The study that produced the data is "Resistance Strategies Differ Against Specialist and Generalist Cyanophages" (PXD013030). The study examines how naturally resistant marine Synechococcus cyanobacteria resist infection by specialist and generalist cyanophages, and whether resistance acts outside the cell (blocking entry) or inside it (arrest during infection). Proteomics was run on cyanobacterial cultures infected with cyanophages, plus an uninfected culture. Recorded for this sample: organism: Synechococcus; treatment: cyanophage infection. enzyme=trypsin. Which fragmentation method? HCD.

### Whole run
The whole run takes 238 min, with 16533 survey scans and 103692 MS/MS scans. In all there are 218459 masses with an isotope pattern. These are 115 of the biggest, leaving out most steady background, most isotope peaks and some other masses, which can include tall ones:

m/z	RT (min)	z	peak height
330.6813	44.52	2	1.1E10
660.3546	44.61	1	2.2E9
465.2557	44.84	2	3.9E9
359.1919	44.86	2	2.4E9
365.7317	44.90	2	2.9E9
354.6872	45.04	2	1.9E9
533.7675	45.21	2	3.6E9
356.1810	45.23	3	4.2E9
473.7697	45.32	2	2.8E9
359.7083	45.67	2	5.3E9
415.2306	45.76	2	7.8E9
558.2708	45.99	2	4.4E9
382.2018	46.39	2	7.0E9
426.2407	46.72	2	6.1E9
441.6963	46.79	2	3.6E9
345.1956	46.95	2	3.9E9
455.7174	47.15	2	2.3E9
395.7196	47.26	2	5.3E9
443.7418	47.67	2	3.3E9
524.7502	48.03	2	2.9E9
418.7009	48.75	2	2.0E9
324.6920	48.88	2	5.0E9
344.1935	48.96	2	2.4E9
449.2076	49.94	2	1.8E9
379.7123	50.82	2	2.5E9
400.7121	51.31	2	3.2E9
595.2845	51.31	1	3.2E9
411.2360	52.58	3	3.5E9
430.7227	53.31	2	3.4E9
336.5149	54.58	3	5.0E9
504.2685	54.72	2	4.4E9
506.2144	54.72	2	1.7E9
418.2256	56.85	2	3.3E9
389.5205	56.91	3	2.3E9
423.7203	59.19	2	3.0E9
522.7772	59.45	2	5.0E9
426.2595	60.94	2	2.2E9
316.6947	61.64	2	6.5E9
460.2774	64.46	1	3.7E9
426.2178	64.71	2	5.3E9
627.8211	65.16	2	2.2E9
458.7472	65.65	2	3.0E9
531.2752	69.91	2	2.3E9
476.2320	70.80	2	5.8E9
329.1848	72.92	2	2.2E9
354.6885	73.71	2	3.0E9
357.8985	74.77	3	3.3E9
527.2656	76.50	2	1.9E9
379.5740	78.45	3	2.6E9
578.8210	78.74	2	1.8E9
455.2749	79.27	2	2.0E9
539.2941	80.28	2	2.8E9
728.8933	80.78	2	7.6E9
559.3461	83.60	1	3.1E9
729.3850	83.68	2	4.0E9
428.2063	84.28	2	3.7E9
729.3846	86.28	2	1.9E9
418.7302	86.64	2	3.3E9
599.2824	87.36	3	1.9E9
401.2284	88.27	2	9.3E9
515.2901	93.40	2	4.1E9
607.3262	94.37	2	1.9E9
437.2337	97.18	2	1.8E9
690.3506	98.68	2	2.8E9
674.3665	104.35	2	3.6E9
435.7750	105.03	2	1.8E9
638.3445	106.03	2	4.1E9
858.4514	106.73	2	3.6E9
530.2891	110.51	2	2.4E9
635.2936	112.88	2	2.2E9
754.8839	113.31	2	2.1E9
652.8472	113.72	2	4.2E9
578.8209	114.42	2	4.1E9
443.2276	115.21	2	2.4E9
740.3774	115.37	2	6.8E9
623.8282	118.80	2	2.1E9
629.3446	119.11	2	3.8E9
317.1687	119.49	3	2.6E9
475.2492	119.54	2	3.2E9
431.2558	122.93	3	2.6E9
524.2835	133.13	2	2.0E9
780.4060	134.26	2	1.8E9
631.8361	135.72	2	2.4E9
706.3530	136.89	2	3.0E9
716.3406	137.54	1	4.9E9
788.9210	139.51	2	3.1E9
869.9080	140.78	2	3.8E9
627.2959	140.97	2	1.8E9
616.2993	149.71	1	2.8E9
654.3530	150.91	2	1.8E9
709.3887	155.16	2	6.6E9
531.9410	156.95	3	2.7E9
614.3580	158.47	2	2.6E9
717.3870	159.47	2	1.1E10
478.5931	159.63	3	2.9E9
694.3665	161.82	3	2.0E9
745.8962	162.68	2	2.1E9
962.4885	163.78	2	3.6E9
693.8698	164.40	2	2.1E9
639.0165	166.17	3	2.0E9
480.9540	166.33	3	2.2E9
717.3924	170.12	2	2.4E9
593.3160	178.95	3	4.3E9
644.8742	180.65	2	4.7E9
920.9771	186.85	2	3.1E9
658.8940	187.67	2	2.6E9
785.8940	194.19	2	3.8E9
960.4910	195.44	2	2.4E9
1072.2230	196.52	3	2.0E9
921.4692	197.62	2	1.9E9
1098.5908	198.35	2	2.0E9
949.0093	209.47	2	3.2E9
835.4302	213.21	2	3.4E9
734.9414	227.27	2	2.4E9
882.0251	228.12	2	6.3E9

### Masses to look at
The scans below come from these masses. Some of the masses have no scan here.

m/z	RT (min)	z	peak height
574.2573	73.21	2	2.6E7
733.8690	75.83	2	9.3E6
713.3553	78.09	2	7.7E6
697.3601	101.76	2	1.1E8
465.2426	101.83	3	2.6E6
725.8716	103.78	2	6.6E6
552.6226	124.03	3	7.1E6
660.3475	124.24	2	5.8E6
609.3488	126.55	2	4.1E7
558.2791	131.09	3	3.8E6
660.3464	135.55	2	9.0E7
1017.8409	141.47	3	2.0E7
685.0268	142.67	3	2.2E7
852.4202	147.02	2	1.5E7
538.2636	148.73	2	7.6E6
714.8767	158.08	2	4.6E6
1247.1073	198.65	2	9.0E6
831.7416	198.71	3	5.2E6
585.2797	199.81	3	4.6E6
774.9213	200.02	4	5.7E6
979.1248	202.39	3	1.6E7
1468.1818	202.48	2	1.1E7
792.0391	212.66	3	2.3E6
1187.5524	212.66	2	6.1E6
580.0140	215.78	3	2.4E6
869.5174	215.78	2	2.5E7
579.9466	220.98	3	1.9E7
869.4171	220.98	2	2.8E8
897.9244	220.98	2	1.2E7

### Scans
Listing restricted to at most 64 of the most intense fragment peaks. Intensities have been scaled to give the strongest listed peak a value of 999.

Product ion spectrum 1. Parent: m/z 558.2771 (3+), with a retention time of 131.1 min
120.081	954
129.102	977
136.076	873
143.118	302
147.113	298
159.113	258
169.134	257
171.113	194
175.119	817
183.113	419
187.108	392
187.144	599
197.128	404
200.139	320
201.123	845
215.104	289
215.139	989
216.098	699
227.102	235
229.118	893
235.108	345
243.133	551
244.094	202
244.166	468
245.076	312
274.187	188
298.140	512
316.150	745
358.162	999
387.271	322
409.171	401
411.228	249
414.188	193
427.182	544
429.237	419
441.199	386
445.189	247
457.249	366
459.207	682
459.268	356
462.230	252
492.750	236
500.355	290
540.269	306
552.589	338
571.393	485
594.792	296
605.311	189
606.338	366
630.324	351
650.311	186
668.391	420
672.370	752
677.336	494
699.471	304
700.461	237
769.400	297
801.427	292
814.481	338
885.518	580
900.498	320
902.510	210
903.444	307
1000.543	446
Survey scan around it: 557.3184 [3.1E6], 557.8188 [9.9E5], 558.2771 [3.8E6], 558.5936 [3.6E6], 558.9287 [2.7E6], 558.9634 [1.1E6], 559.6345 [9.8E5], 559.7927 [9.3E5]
Fragment ions: y1 175.119, y4 459.268, y5 606.338, y6 769.400, b4 457.249, b6 677.336, b8 903.444, imm F 120.081, imm Y 136.076
Assignment: RSVNYGPEYFGINR selected as M+1 (prob. 80%)

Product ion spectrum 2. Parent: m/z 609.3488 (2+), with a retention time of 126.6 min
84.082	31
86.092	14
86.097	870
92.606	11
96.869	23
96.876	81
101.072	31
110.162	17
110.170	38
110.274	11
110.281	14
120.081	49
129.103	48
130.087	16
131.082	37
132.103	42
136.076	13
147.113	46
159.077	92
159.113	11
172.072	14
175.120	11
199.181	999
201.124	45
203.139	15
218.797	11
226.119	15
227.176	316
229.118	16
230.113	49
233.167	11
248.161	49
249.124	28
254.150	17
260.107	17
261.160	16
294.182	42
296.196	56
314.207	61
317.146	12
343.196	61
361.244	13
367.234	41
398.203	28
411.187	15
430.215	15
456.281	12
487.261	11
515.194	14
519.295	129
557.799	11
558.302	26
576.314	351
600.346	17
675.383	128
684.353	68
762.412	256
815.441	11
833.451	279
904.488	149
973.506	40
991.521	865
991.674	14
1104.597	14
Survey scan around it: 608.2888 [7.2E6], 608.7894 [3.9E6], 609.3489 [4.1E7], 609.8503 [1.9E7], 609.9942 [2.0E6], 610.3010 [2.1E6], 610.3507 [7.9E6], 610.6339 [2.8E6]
Fragment ions: y1 147.113, y2 294.182, y4 519.295, y5 576.314, y6 675.383, y7 762.412, y8 833.451, y9 904.488, y10 991.521, y11 1104.597, b2 227.176, b3 314.207, b5 456.281, y1-H2O 129.103, y1-NH3 130.087, y8-H2O 815.441, y10-H2O 973.506, y10-H2O++ 487.261, b3-H2O 296.196, b4-H2O 367.234, a2 199.181, parent-H2O++ 600.346, int. SA-CO 131.082, int. SA 159.077, int. IS 201.124, int. PQ 226.119, int. SAA 230.113, int. VGP 254.150, int. SAAS 317.146, int. ISAA 343.196, imm K-NH3 84.082, imm L/I 86.097, imm Q 101.072, imm F 120.081
Assignment: LISAASVGPQFK (prob. 99%)

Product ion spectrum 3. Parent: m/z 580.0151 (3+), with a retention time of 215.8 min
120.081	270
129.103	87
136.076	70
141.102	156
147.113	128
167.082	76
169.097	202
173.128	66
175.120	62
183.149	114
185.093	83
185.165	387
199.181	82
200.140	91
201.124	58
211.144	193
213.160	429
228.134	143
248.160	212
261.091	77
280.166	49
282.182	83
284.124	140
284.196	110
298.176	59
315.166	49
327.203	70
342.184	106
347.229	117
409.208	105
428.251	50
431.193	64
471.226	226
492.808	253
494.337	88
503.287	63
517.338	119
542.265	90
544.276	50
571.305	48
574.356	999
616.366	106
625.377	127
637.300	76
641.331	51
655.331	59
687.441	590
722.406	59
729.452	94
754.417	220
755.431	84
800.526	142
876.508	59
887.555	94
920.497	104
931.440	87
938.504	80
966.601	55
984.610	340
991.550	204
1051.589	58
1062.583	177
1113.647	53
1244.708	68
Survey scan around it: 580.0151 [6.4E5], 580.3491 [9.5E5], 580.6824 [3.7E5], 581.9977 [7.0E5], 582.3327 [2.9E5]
Fragment ions: y1 147.113, y2 248.160, y3 347.229, y5 517.338, y6 574.356, y7 687.441, y8 800.526, y9 887.555, y10 984.610, y10++ 492.808, y11 1113.647, b2 213.160, b3 284.196, b5 494.337, b6 625.377, b7 754.417, b9 938.504, b10 1051.589, y1-H2O 129.103, y10-H2O 966.601, b9-H2O 920.497, a2 185.165, int. AP-CO 141.102, int. PS-H2O 167.082, int. AP 169.097, int. SI-CO 173.128, int. PL-CO 183.149, int. PS 185.093, int. SI 201.124, int. PL 211.144, int. LGG 228.134, int. ME 261.091, int. PSI-H2O 280.166, int. LAP 282.182, int. PSI 298.176, int. GGIV 327.203, int. PLM 342.184, int. PLME 471.226
Assignment: VLAPLMEPSILGGIVTK (prob. 90%)

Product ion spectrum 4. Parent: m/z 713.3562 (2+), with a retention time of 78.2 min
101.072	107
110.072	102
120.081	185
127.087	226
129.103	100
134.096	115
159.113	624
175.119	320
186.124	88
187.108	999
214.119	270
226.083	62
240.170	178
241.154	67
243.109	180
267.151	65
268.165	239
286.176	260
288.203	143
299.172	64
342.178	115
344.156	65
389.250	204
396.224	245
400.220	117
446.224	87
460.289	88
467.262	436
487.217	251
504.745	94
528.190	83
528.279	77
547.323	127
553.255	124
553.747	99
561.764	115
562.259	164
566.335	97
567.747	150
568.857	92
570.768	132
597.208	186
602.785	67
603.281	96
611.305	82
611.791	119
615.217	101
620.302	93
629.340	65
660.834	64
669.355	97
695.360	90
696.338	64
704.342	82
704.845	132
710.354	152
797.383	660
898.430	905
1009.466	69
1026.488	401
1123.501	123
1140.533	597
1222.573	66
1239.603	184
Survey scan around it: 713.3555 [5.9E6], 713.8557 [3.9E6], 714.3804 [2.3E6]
Fragment ions: y1 175.119, y2 288.203, y3 389.250, y4 460.289, y5 547.323, y6 710.354, y7 797.383, y8 898.430, y9 1026.488, y10 1140.533, y10++ 570.768, y11 1239.603, y11++ 620.302, b2 187.108, b3 286.176, b4 400.220, b5 528.279, y9-NH3 1009.466, y9-H2O++ 504.745, y10-NH3 1123.501, y10-H2O++ 561.764, y10-NH3++ 562.259, y11-NH3 1222.573, y11-NH3++ 611.791, y12-H2O++ 660.834, b3-H2O 268.165, a2 159.113, parent-NH3++ 704.845, int. VN-CO 186.124, int. VN 214.119, int. NQ 243.109, int. VNQ 342.178, int. NQT 344.156, imm Q 101.072
Assignment: SVVNQTSM(+31.99)SATIR (prob. 90%)

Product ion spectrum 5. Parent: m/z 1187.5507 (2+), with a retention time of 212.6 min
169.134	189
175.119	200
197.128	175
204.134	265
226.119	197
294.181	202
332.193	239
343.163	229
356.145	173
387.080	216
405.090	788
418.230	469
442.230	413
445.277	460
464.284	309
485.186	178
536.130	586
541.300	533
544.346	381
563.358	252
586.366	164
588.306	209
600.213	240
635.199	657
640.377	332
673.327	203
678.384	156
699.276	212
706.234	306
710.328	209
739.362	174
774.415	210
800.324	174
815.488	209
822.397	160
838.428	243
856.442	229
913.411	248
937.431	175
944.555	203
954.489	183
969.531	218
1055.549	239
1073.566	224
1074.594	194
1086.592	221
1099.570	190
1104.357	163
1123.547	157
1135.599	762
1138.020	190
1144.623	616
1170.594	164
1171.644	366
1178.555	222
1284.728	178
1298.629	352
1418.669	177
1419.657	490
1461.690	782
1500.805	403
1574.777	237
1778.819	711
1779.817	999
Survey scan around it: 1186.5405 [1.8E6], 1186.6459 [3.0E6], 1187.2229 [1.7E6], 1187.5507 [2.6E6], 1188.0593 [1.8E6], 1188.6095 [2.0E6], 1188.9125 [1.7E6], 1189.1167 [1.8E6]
Fragment ions: y2 294.181, y4 464.284, y5 563.358, y6 678.384, y8 954.489, y9 1055.549, y11 1298.629, y12 1461.690, y13 1574.777, y14++ 838.428, y19++ 1138.020, b2 197.128, b6 699.276, b7 800.324, b8 913.411, a2 169.134, parent-H2O++ 1178.555, int. PEE 356.145, int. PEEE 485.186, int. PEEED 600.213
Assignment: VPEEEDTIYNETFEDVGLFK (prob. 99%)

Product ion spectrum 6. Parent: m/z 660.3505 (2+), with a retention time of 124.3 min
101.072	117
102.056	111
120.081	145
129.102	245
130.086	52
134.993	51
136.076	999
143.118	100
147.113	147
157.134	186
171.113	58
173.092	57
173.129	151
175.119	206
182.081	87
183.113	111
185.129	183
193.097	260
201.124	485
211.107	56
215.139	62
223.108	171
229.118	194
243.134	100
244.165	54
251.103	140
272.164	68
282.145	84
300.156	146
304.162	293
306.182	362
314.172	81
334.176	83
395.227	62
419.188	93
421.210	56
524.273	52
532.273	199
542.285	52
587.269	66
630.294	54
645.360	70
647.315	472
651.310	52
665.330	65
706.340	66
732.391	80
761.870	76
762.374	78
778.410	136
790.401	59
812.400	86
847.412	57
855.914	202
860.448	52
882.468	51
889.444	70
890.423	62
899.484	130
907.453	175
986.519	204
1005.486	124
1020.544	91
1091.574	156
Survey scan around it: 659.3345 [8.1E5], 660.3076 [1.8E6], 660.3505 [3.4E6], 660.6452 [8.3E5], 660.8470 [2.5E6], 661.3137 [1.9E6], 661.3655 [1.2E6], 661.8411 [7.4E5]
Fragment ions: y1 147.113, y5 665.330, y6 778.410, y7 907.453, y8 1020.544, y9 1091.574, b2 229.118, b3 300.156, b5 542.285, y1-H2O 129.102, y1-NH3 130.086, y5-H2O 647.315, y7-H2O 889.444, y7-NH3 890.423, b2-H2O 211.107, b3-H2O 282.145, b4-H2O 395.227, b5-H2O 524.273, a1 102.056, a2 201.124, a3 272.164, int. ALE 314.172
Assignment: EVALELW(+15.99)NTTK (prob. 70%)

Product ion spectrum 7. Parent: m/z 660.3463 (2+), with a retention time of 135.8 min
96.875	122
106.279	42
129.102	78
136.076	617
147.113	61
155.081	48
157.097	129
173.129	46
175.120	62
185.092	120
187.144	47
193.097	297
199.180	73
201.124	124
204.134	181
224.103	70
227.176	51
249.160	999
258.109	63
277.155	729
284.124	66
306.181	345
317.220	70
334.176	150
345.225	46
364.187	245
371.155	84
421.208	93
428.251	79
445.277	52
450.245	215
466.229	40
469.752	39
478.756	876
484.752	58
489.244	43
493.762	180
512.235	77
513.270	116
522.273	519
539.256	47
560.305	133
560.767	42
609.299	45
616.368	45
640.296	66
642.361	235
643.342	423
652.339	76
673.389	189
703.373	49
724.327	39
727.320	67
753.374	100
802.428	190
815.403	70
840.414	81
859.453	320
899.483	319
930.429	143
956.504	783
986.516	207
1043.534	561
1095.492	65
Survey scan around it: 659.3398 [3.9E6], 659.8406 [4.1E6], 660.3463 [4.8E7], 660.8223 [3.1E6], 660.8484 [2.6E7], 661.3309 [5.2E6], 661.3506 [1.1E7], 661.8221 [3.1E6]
Fragment ions: -
Assignment: no reliable match

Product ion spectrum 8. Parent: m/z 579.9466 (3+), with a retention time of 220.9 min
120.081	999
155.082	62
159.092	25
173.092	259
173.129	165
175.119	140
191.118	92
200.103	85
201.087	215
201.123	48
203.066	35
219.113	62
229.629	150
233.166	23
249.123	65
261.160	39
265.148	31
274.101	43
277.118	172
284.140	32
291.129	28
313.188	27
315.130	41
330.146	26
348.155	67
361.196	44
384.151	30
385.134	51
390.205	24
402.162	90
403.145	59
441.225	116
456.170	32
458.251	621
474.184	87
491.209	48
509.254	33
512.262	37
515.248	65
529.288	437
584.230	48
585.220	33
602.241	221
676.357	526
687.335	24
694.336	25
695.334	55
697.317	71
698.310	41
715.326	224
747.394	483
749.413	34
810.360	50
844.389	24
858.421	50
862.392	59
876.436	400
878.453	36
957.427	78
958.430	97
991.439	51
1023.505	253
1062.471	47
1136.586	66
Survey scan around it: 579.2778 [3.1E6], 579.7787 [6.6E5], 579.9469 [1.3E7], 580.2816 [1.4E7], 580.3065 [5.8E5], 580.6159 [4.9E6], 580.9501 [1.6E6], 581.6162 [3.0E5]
Fragment ions: y1 175.119, y2 361.196, y3 458.251, y3++ 229.629, y4 529.288, y4++ 265.148, y5 676.357, y6 747.394, y7 876.436, y8 1023.505, y9 1136.586, b2 201.087, b4 403.145, b5 474.184, b6 602.241, b7 715.326, b8 862.392, b9 991.439, b10 1062.471, y3-NH3 441.225, y7-H2O 858.421, b4-H2O 385.134, b5-H2O 456.170, b6-H2O 584.230, b6-NH3 585.220, b7-H2O 697.317, b8-H2O 844.389, a2 173.092, a7 687.335, int. AF-CO 191.118, int. AQ 200.103, int. SD 203.066, int. AF 219.113, int. IF-CO 233.166, int. FE-CO 249.123, int. IF 261.160, int. FE 277.118, int. PW 284.140, int. AQI 313.188, int. DAQ 315.130, int. FEA-H2O 330.146, int. FEA 348.155, int. IFE 390.205, int. SDAQ 402.162, imm F 120.081, imm W 159.092
Assignment: AESDAQIFEAFAPWR (prob. 99%)

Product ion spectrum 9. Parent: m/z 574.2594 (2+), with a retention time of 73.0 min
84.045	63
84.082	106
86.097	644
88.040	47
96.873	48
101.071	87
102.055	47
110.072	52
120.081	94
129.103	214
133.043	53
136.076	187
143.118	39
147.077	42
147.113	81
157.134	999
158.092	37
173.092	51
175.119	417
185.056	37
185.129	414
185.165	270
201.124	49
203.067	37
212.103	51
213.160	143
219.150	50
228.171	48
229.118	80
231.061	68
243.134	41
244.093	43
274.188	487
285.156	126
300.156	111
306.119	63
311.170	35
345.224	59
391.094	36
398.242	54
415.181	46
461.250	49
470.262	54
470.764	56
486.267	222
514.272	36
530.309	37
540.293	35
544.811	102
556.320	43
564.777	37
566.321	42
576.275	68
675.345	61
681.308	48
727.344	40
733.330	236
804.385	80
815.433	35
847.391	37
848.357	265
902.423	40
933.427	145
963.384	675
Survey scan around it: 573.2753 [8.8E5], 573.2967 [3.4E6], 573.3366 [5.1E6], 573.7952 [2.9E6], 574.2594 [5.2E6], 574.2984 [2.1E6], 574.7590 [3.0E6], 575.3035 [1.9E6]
Fragment ions: y1 175.119, y2 274.188, y4 486.267, y6 733.330, y7 848.357, y8 963.384, b2 185.129, b3 300.156, b4 415.181, y1-NH3 158.092, a2 157.134, int. LD-CO 201.124, int. DD-CO 203.067, int. LD 229.118, int. DD 231.061, int. DDC(+57.02) 391.094, imm L/I 86.097, imm D 88.040, imm C(cam) 133.043
Assignment: ALDDC(+57.02)SPDVR (prob. 99%)

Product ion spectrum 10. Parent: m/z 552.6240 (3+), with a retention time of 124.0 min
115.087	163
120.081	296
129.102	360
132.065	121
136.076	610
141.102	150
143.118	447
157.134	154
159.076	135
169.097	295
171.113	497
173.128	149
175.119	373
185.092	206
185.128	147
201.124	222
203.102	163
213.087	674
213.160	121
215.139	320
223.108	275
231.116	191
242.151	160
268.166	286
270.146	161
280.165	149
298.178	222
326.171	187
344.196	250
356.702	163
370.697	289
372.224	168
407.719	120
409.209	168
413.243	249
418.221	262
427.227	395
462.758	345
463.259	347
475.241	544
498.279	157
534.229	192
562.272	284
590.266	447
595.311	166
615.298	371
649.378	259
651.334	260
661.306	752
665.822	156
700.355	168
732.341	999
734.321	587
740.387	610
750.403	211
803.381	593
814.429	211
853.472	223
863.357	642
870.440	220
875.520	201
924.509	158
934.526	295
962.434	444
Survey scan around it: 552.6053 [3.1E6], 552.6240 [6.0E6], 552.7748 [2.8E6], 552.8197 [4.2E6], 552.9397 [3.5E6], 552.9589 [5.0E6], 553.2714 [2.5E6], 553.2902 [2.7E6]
Fragment ions: y1 175.119, y3 475.241, y4 590.266, y5 661.306, y6 732.341, y7 803.381, b2 213.160, b7 740.387, b7++ 370.697, b8 853.472, b9 924.509, b9++ 462.758, b10++ 498.279, b9++ 13C 463.259
Assignment: VLRPGGC(+57.02)LAAADWNR (prob. 90%)

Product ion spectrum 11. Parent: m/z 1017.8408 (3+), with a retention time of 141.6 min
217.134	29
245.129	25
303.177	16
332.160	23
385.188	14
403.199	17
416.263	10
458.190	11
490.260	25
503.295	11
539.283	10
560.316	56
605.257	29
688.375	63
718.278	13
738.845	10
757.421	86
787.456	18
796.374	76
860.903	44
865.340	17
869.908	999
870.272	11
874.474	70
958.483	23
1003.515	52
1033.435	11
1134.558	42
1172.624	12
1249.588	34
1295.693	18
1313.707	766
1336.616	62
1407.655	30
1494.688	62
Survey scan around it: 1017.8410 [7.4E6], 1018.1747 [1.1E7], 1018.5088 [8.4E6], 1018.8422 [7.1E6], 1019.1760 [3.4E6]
Fragment ions: -
Assignment: none found

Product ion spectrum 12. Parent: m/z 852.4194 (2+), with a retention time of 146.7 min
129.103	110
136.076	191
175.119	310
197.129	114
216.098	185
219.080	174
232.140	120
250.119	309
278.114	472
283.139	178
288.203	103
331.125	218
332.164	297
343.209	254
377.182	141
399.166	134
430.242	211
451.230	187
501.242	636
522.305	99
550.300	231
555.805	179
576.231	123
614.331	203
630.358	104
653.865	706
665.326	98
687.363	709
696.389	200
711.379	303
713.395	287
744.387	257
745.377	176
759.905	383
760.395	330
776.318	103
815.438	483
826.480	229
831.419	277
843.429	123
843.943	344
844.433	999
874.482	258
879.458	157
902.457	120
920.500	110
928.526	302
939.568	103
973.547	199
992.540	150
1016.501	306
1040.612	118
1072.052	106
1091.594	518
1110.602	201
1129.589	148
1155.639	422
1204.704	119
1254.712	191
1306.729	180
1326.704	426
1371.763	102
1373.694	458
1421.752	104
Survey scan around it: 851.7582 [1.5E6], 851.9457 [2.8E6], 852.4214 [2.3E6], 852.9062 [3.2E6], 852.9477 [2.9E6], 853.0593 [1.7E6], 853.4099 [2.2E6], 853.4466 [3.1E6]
Fragment ions: y1 175.119, y3 343.209, y4 430.242, y6 630.358, y8 815.438, y9 928.526, y10 1091.594, y13++ 687.363, b2 216.098, b3 331.125, b7 776.318, int. PGQ 283.139, imm Y 136.076
Assignment: SQDPGQYIANSLSPAR (prob. 99%)

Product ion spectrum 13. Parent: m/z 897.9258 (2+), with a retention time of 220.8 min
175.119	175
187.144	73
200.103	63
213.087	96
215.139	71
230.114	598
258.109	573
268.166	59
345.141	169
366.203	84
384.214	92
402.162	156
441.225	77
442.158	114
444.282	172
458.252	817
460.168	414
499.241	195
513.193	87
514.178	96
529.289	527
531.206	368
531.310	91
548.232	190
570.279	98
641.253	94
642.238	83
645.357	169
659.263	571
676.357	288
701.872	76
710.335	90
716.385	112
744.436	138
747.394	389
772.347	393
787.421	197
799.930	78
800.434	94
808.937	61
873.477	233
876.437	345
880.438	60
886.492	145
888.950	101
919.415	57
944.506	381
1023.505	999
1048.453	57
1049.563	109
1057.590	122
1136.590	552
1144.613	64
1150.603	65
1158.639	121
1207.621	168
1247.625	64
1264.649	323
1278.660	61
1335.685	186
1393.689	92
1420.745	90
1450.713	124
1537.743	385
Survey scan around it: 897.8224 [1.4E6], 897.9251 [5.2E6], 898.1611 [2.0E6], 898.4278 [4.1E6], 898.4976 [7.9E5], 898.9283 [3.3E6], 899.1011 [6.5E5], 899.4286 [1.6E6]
Fragment ions: y1 175.119, y3 458.252, y4 529.289, y5 676.357, y6 747.394, y7 876.437, y8 1023.505, y9 1136.590, y10 1264.649, y11 1335.685, y12 1450.713, y13 1537.743, b2 258.109, b3 345.141, b4 460.168, b5 531.206, b6 659.263, b7 772.347, b8 919.415, b9 1048.453, y3-NH3 441.225, y10-NH3 1247.625, b4-H2O 442.158, b5-H2O 513.193, b6-H2O 641.253, b6-NH3 642.238, a2 230.114, int. AQ 200.103, int. SDAQ 402.162
Assignment: (+57.02)-AESDAQIFEAFAPWR (prob. 45%) or AE(+57.02)SDAQIFEAFAPWR (prob. 25%)
The doubt is over which residue is modified.

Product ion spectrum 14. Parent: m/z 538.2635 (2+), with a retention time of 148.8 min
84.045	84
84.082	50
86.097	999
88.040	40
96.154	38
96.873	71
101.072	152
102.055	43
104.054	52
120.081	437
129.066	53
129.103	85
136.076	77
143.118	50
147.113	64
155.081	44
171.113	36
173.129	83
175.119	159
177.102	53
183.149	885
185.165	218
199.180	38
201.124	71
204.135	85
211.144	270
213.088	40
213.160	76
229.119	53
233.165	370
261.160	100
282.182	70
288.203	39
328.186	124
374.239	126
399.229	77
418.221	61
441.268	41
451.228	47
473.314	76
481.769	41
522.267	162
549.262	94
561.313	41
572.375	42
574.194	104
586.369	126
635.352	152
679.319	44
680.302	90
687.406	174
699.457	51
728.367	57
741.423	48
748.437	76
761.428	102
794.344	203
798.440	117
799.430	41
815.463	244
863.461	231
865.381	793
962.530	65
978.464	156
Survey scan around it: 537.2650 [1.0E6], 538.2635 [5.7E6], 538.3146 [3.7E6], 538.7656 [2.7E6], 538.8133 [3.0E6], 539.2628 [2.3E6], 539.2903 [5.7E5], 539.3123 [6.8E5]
Fragment ions: y1 175.119, y3 418.221, y4 549.262, y5 680.302, y6 794.344, y7 865.381, y8 978.464, b2 211.144, b3 282.182, a2 183.149, imm L/I 86.097, imm M 104.054
Assignment: PIANMMGWR (prob. 99%)

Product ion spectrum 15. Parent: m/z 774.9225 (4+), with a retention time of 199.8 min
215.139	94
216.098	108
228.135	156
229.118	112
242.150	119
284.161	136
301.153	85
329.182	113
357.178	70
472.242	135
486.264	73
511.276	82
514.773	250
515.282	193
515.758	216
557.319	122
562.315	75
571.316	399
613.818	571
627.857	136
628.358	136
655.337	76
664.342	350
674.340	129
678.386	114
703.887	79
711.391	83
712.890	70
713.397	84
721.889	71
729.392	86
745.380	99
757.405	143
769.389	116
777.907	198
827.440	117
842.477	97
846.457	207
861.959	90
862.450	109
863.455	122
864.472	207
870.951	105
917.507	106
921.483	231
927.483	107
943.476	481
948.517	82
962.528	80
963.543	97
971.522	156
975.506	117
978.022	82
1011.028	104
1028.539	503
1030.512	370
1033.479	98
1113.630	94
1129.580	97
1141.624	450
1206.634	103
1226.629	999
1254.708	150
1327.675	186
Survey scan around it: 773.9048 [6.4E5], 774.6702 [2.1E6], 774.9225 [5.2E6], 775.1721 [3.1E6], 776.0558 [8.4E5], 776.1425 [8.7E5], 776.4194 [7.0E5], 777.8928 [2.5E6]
Fragment ions: y4 511.276, y5 674.340, y6 745.380, y8 943.476, y8++ 472.242, y9 1030.512, y9++ 515.758, y10 1129.580, y11 1226.629, y11++ 613.818, y12 1327.675, y12++ 664.342, y14++ 777.907, y15++ 827.440, y16++ 870.951, y17++ 921.483, y18++ 978.022, b7 729.392, b8 842.477, b9 971.522, b9++ 486.264, b10 1028.539, b10++ 514.773, b11 1141.624, b11++ 571.316, b12 1254.708, b12++ 627.857, b13++ 678.386, y12-H2O++ 655.337, y14-NH3++ 769.389, y16-H2O++ 861.959, y16-NH3++ 862.450, b11-H2O++ 562.315, b14-H2O++ 712.890, a11 1113.630, int. LT 215.139, int. NL 228.135, int. PVS 284.161, int. SVN 301.153, int. NLT 329.182, int. SPTA 357.178, b12++ 13C 628.358, b14-H2O++ 13C 713.397
Assignment: LSRPSTSLEGLLTSVNLTPVSPTAYAQHR selected as M+1 (prob. 99%)

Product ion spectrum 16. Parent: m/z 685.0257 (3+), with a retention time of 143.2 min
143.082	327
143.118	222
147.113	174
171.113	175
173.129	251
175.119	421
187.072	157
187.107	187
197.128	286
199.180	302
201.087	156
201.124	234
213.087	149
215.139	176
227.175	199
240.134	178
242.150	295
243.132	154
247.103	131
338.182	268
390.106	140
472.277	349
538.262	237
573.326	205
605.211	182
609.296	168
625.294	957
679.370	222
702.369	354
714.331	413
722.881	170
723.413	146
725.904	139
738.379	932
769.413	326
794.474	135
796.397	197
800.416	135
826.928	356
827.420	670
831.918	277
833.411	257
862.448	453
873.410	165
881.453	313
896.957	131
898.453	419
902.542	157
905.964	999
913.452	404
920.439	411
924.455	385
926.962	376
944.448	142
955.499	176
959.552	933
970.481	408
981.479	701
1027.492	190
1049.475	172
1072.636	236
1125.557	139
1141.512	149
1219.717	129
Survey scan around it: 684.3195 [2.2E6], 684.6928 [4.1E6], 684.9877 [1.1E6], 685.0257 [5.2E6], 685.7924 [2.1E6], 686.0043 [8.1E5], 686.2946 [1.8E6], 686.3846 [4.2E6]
Fragment ions: y1 175.119, y2 338.182, y12++ 722.881, y13++ 796.397, y14++ 831.918, y15++ 913.452, b2 227.175, y4-H2O 573.326, y15-CH4SO++ 881.453, b14-H2O++ 800.416, a2 199.180
Assignment: ILYAM(+15.99)QELGLTPDRPYR selected as M+1 (prob. 90%)

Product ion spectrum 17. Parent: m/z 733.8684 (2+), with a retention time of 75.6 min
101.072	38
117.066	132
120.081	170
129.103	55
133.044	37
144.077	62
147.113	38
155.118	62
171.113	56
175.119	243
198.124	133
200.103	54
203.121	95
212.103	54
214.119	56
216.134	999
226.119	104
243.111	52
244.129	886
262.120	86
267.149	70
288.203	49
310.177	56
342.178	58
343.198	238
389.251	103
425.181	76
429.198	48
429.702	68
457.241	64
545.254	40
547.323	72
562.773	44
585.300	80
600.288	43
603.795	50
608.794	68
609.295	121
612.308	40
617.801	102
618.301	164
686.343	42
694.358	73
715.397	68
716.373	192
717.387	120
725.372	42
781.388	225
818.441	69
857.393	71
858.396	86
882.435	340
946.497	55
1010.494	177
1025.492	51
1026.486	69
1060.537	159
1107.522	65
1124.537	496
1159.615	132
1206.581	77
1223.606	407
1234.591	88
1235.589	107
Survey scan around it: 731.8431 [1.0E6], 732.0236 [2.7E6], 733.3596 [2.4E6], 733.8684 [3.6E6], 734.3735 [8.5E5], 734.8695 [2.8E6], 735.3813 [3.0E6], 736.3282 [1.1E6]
Relative to scan 4, this peptide measures about 41.02 Da heavier. The peaks in common include that scan's y1, y2, y3 and y5.
Fragment ions: y1 175.119, y2 288.203, y3 389.251, y5 547.323, y6 694.358, y7 781.388, y8 882.435, y9 1010.494, y10 1124.537, y10++ 562.773, y11 1223.606, y11++ 612.308, b2 244.129, b3 343.198, b4 457.241, b5 585.300, b6 686.343, y7-CH4SO 717.387, y8-CH4SO 818.441, y9-CH4SO 946.497, y10-CH4SO 1060.537, y11-CH4SO 1159.615, y11-NH3 1206.581, y11-NH3++ 603.795, b2-H2O 226.119, a1 117.066, a2 216.134, int. VN 214.119, int. NQ 243.111, int. VNQ 342.178, imm Q 101.072
Assignment: (+57.02)-SVVNQTSM(+15.99)SATIR (prob. 70%)

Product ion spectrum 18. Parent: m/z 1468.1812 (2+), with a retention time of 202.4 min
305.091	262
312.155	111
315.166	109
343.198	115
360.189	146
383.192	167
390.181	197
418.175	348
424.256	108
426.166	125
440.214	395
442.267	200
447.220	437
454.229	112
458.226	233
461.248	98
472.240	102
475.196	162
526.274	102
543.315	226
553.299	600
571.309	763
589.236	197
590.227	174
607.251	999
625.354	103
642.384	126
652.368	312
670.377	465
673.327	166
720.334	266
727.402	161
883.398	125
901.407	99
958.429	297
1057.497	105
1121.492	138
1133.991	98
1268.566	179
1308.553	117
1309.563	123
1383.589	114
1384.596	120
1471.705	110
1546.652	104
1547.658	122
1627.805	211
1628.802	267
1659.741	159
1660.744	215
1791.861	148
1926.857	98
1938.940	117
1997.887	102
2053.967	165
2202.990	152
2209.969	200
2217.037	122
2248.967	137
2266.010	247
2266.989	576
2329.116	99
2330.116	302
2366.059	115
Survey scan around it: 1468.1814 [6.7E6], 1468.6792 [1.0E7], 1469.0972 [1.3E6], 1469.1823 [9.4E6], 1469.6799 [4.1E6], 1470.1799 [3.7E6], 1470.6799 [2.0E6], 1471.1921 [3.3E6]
Fragment ions: y4 360.189, y5 447.220, y6 607.251, y7 720.334, y8 883.398, y11 1308.553, b5 458.226, b6 571.309, b7 670.377, b8 727.402, b15 1471.705, b17 1627.805, b22 2329.116, y6-H2O 589.236, y6-NH3 590.227, y21-NH3 2248.967, b3-H2O 312.155, b4-H2O 383.192, b5-H2O 440.214, b6-H2O 553.299, b7-H2O 652.368, a6 543.315, a7 642.384, int. C(+57.02)SG 305.091, int. GKE 315.166, int. TAGL 343.198, int. IC(+57.02)SG 418.175, int. YFD 426.166, y11 13C 1309.563, b17 13C 1628.802
Assignment: EVTAGLVGPDAGKEM(+15.99)GVYFDYIC(+57.02)SGLGN (prob. 90%)

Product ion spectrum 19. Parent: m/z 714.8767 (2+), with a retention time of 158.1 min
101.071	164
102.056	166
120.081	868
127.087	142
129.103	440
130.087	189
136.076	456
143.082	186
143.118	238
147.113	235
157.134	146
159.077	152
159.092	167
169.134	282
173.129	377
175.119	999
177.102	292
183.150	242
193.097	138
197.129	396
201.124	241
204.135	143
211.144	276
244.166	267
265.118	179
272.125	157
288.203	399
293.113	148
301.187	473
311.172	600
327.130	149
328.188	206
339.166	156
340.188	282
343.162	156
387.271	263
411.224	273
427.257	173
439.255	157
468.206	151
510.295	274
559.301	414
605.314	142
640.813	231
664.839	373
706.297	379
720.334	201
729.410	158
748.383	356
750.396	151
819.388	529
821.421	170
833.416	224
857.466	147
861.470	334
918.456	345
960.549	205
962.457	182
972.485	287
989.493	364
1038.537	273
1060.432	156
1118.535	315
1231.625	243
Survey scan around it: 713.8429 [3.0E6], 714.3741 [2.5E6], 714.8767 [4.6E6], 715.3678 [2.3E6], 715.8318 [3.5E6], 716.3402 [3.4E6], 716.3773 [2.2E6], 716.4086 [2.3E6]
Fragment ions: y1 175.119, y6 706.297, y7 819.388, y8 918.456, y9 989.493, y10 1118.535, y11 1231.625, y12++ 664.839, b2 197.129, b4 439.255, b5 510.295, a2 169.134, int. PLE 340.188, int. PLEA 411.224, imm E 102.056
Assignment: VPLEAVLSEEADR selected as M+1 (prob. 99%)

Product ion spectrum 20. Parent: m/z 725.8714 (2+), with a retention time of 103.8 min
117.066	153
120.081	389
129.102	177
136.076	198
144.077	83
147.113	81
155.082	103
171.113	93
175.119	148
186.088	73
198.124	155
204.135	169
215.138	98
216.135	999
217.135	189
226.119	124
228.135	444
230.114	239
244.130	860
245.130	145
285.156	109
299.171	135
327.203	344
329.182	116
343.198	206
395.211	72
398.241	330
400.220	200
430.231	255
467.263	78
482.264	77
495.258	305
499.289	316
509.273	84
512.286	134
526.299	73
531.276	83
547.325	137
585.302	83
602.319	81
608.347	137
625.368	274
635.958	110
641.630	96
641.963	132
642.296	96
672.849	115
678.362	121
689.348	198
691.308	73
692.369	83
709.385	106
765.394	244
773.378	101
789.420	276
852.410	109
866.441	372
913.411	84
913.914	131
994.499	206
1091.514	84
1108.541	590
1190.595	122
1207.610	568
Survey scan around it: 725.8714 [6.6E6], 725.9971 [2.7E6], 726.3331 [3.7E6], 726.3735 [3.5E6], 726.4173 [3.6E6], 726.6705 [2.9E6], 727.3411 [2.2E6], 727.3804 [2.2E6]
Fragment ions: y1 175.119, y5 547.325, y6 678.362, y7 765.394, y8 866.441, y9 994.499, y10 1108.541, y11 1207.610, b2 244.130, b3 343.198, b5 585.302, b7 773.378, y10-NH3 1091.514, y11-NH3 1190.595, b2-H2O 226.119, a1 117.066, a2 216.135, int. TI 215.138, int. QT 230.114
Assignment: (+57.02)-SVVNQTSMSATIR (prob. 70%)

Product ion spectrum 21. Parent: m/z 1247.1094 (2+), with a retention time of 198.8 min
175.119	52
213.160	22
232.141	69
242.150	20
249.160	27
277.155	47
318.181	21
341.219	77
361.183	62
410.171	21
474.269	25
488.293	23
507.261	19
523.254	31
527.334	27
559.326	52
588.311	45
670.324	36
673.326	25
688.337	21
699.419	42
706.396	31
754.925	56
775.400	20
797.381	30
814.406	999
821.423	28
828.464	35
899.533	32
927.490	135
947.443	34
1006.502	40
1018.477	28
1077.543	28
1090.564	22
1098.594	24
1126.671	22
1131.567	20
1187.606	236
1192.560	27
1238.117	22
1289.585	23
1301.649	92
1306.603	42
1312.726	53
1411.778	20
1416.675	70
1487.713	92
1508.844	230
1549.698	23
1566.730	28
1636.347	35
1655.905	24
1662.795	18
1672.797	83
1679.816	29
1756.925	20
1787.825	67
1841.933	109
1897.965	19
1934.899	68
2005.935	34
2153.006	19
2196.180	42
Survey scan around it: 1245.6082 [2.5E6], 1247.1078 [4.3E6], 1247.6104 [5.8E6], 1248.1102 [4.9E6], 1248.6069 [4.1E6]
Fragment ions: y1 175.119, y2 232.141, y3 361.183, y4 474.269, y5 588.311, y7 814.406, y8 927.490, y9 1090.564, y10 1187.606, y11 1301.649, y12 1416.675, y13 1487.713, y15 1672.797, y16 1787.825, y17 1934.899, y18 2005.935, y19 2153.006, b2 213.160, b3 341.219, b4 488.293, b5 559.326, b6 706.396, b7 821.423, b9 1006.502, b10 1077.543, b11 1192.560, b12 1306.603, b14 1566.730, b15 1679.816, y7-NH3 797.381, b12-NH3 1289.585, b14-NH3 1549.698, b15-NH3 1662.795, parent-H2O++ 1238.117, int. LQ 242.150, int. YL-CO 249.160, int. YL 277.155
Assignment: VLQFAFDGQADNPYLPENIEGR (prob. 99%)

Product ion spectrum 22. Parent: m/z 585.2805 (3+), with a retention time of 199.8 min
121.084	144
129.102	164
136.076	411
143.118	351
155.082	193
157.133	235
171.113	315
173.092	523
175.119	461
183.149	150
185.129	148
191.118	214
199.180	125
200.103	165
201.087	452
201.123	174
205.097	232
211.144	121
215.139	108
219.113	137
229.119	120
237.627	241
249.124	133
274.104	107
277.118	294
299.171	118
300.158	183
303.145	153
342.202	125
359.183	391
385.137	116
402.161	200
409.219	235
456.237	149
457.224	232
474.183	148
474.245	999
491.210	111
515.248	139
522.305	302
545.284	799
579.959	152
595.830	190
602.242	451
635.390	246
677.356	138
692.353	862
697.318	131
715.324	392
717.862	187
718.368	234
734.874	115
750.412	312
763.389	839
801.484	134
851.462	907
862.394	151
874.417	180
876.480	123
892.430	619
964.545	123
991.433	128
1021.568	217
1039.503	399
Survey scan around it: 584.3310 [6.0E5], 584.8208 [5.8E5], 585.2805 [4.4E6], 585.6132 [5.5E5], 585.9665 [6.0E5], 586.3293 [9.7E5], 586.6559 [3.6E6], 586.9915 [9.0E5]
Against scan 8, this peptide measures about 16.00 Da heavier. Recurring here: scan 8's b2, b5, b6, b7, b8, b9 and y1. Moved by the same mass, divided by the ion's charge: scan 8's y3 to 474.245, y3++ to 237.627, y4 to 545.284, y5 to 692.353, y6 to 763.389.
Fragment ions: y1 175.119, y3 474.245, y3++ 237.627, y4 545.284, y5 692.353, y6 763.389, y7 892.430, y8 1039.503, b2 201.087, b5 474.183, b6 602.242, b7 715.324, b8 862.394, b9 991.433, y2-H2O 359.183, y3-H2O 456.237, y3-NH3 457.224, y7-H2O 874.417, b4-H2O 385.137, b7-H2O 697.318, a2 173.092, int. AF-CO 191.118, int. AQ 200.103, int. AF 219.113, int. FE-CO 249.124, int. SDA 274.104, int. FE 277.118, int. SDAQ 402.161
Assignment: AESDAQIFEAFAPW(+15.99)R (prob. 70%)

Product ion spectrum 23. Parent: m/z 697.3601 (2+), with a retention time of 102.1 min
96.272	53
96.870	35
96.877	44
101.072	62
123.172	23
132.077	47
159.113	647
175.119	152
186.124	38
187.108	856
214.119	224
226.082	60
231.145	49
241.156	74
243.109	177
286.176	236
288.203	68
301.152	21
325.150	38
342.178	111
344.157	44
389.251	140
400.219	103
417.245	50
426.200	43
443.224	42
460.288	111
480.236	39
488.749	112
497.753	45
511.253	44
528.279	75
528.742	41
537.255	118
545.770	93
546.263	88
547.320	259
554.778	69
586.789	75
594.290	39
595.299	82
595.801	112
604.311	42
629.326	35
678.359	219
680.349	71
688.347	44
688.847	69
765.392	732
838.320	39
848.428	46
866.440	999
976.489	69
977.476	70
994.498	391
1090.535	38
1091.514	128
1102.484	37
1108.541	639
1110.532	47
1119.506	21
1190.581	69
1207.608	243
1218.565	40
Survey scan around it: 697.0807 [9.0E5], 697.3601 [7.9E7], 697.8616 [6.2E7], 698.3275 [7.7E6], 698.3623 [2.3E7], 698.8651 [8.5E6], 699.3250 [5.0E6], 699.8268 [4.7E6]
Compared with scan 4, this peptide measures about 31.99 Da lighter. Recurring here: that scan's b3, b4, b5, y1, y2, y3, y4 and y5. Shifted by that mass: scan 4's y6 to 678.359, y7 to 765.392, y8 to 866.440, y9 to 994.498, y10 to 1108.541.
Fragment ions: y1 175.119, y2 288.203, y3 389.251, y4 460.288, y5 547.320, y6 678.359, y7 765.392, y8 866.440, y9 994.498, y9++ 497.753, y10 1108.541, y10++ 554.778, y11 1207.608, y11++ 604.311, b2 187.108, b3 286.176, b4 400.219, b5 528.279, b6 629.326, y8-H2O 848.428, y9-H2O 976.489, y9-NH3 977.476, y9-H2O++ 488.749, y10-H2O 1090.535, y10-NH3 1091.514, y10-H2O++ 545.770, y10-NH3++ 546.263, y11-NH3 1190.581, y11-H2O++ 595.299, y11-NH3++ 595.801, b5-NH3 511.253, a2 159.113, parent-H2O++ 688.347, parent-NH3++ 688.847, int. VN-CO 186.124, int. VN 214.119, int. NQ 243.109, int. VNQ 342.178, int. NQT 344.157, int. VNQT 443.224, imm Q 101.072
Assignment: SVVNQTSMSATIR (prob. 99%)

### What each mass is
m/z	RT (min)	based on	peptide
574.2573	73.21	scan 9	ALDDC(+57.02)SPDVR
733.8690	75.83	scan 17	(+57.02)-SVVNQTSM(+15.99)SATIR (uncertain)
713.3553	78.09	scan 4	SVVNQTSM(+31.99)SATIR
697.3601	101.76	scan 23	SVVNQTSMSATIR
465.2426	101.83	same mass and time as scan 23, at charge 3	SVVNQTSMSATIR
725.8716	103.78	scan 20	(+57.02)-SVVNQTSMSATIR (uncertain)
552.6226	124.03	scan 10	VLRPGGC(+57.02)LAAADWNR
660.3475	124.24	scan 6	EVALELW(+15.99)NTTK (uncertain)
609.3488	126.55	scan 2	LISAASVGPQFK
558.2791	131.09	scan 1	RSVNYGPEYFGINR selected as M+1 (uncertain)
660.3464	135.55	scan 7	unlabelled
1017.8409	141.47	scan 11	unlabelled
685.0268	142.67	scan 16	ILYAM(+15.99)QELGLTPDRPYR selected as M+1
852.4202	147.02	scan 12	SQDPGQYIANSLSPAR
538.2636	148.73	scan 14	PIANMMGWR
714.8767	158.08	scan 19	VPLEAVLSEEADR selected as M+1
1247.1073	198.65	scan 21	VLQFAFDGQADNPYLPENIEGR
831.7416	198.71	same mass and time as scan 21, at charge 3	VLQFAFDGQADNPYLPENIEGR
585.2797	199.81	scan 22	AESDAQIFEAFAPW(+15.99)R (uncertain)
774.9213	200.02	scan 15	LSRPSTSLEGLLTSVNLTPVSPTAYAQHR selected as M+1
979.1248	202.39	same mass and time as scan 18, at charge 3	EVTAGLVGPDAGKEM(+15.99)GVYFDYIC(+57.02)SGLGN
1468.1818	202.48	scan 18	EVTAGLVGPDAGKEM(+15.99)GVYFDYIC(+57.02)SGLGN
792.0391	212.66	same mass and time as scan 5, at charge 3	VPEEEDTIYNETFEDVGLFK
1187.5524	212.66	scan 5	VPEEEDTIYNETFEDVGLFK
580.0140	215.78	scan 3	VLAPLMEPSILGGIVTK
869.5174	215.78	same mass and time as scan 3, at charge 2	VLAPLMEPSILGGIVTK
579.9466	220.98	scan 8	AESDAQIFEAFAPWR
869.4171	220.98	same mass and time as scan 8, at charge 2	AESDAQIFEAFAPWR
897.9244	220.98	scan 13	(+57.02)-AESDAQIFEAFAPWR (only a guess)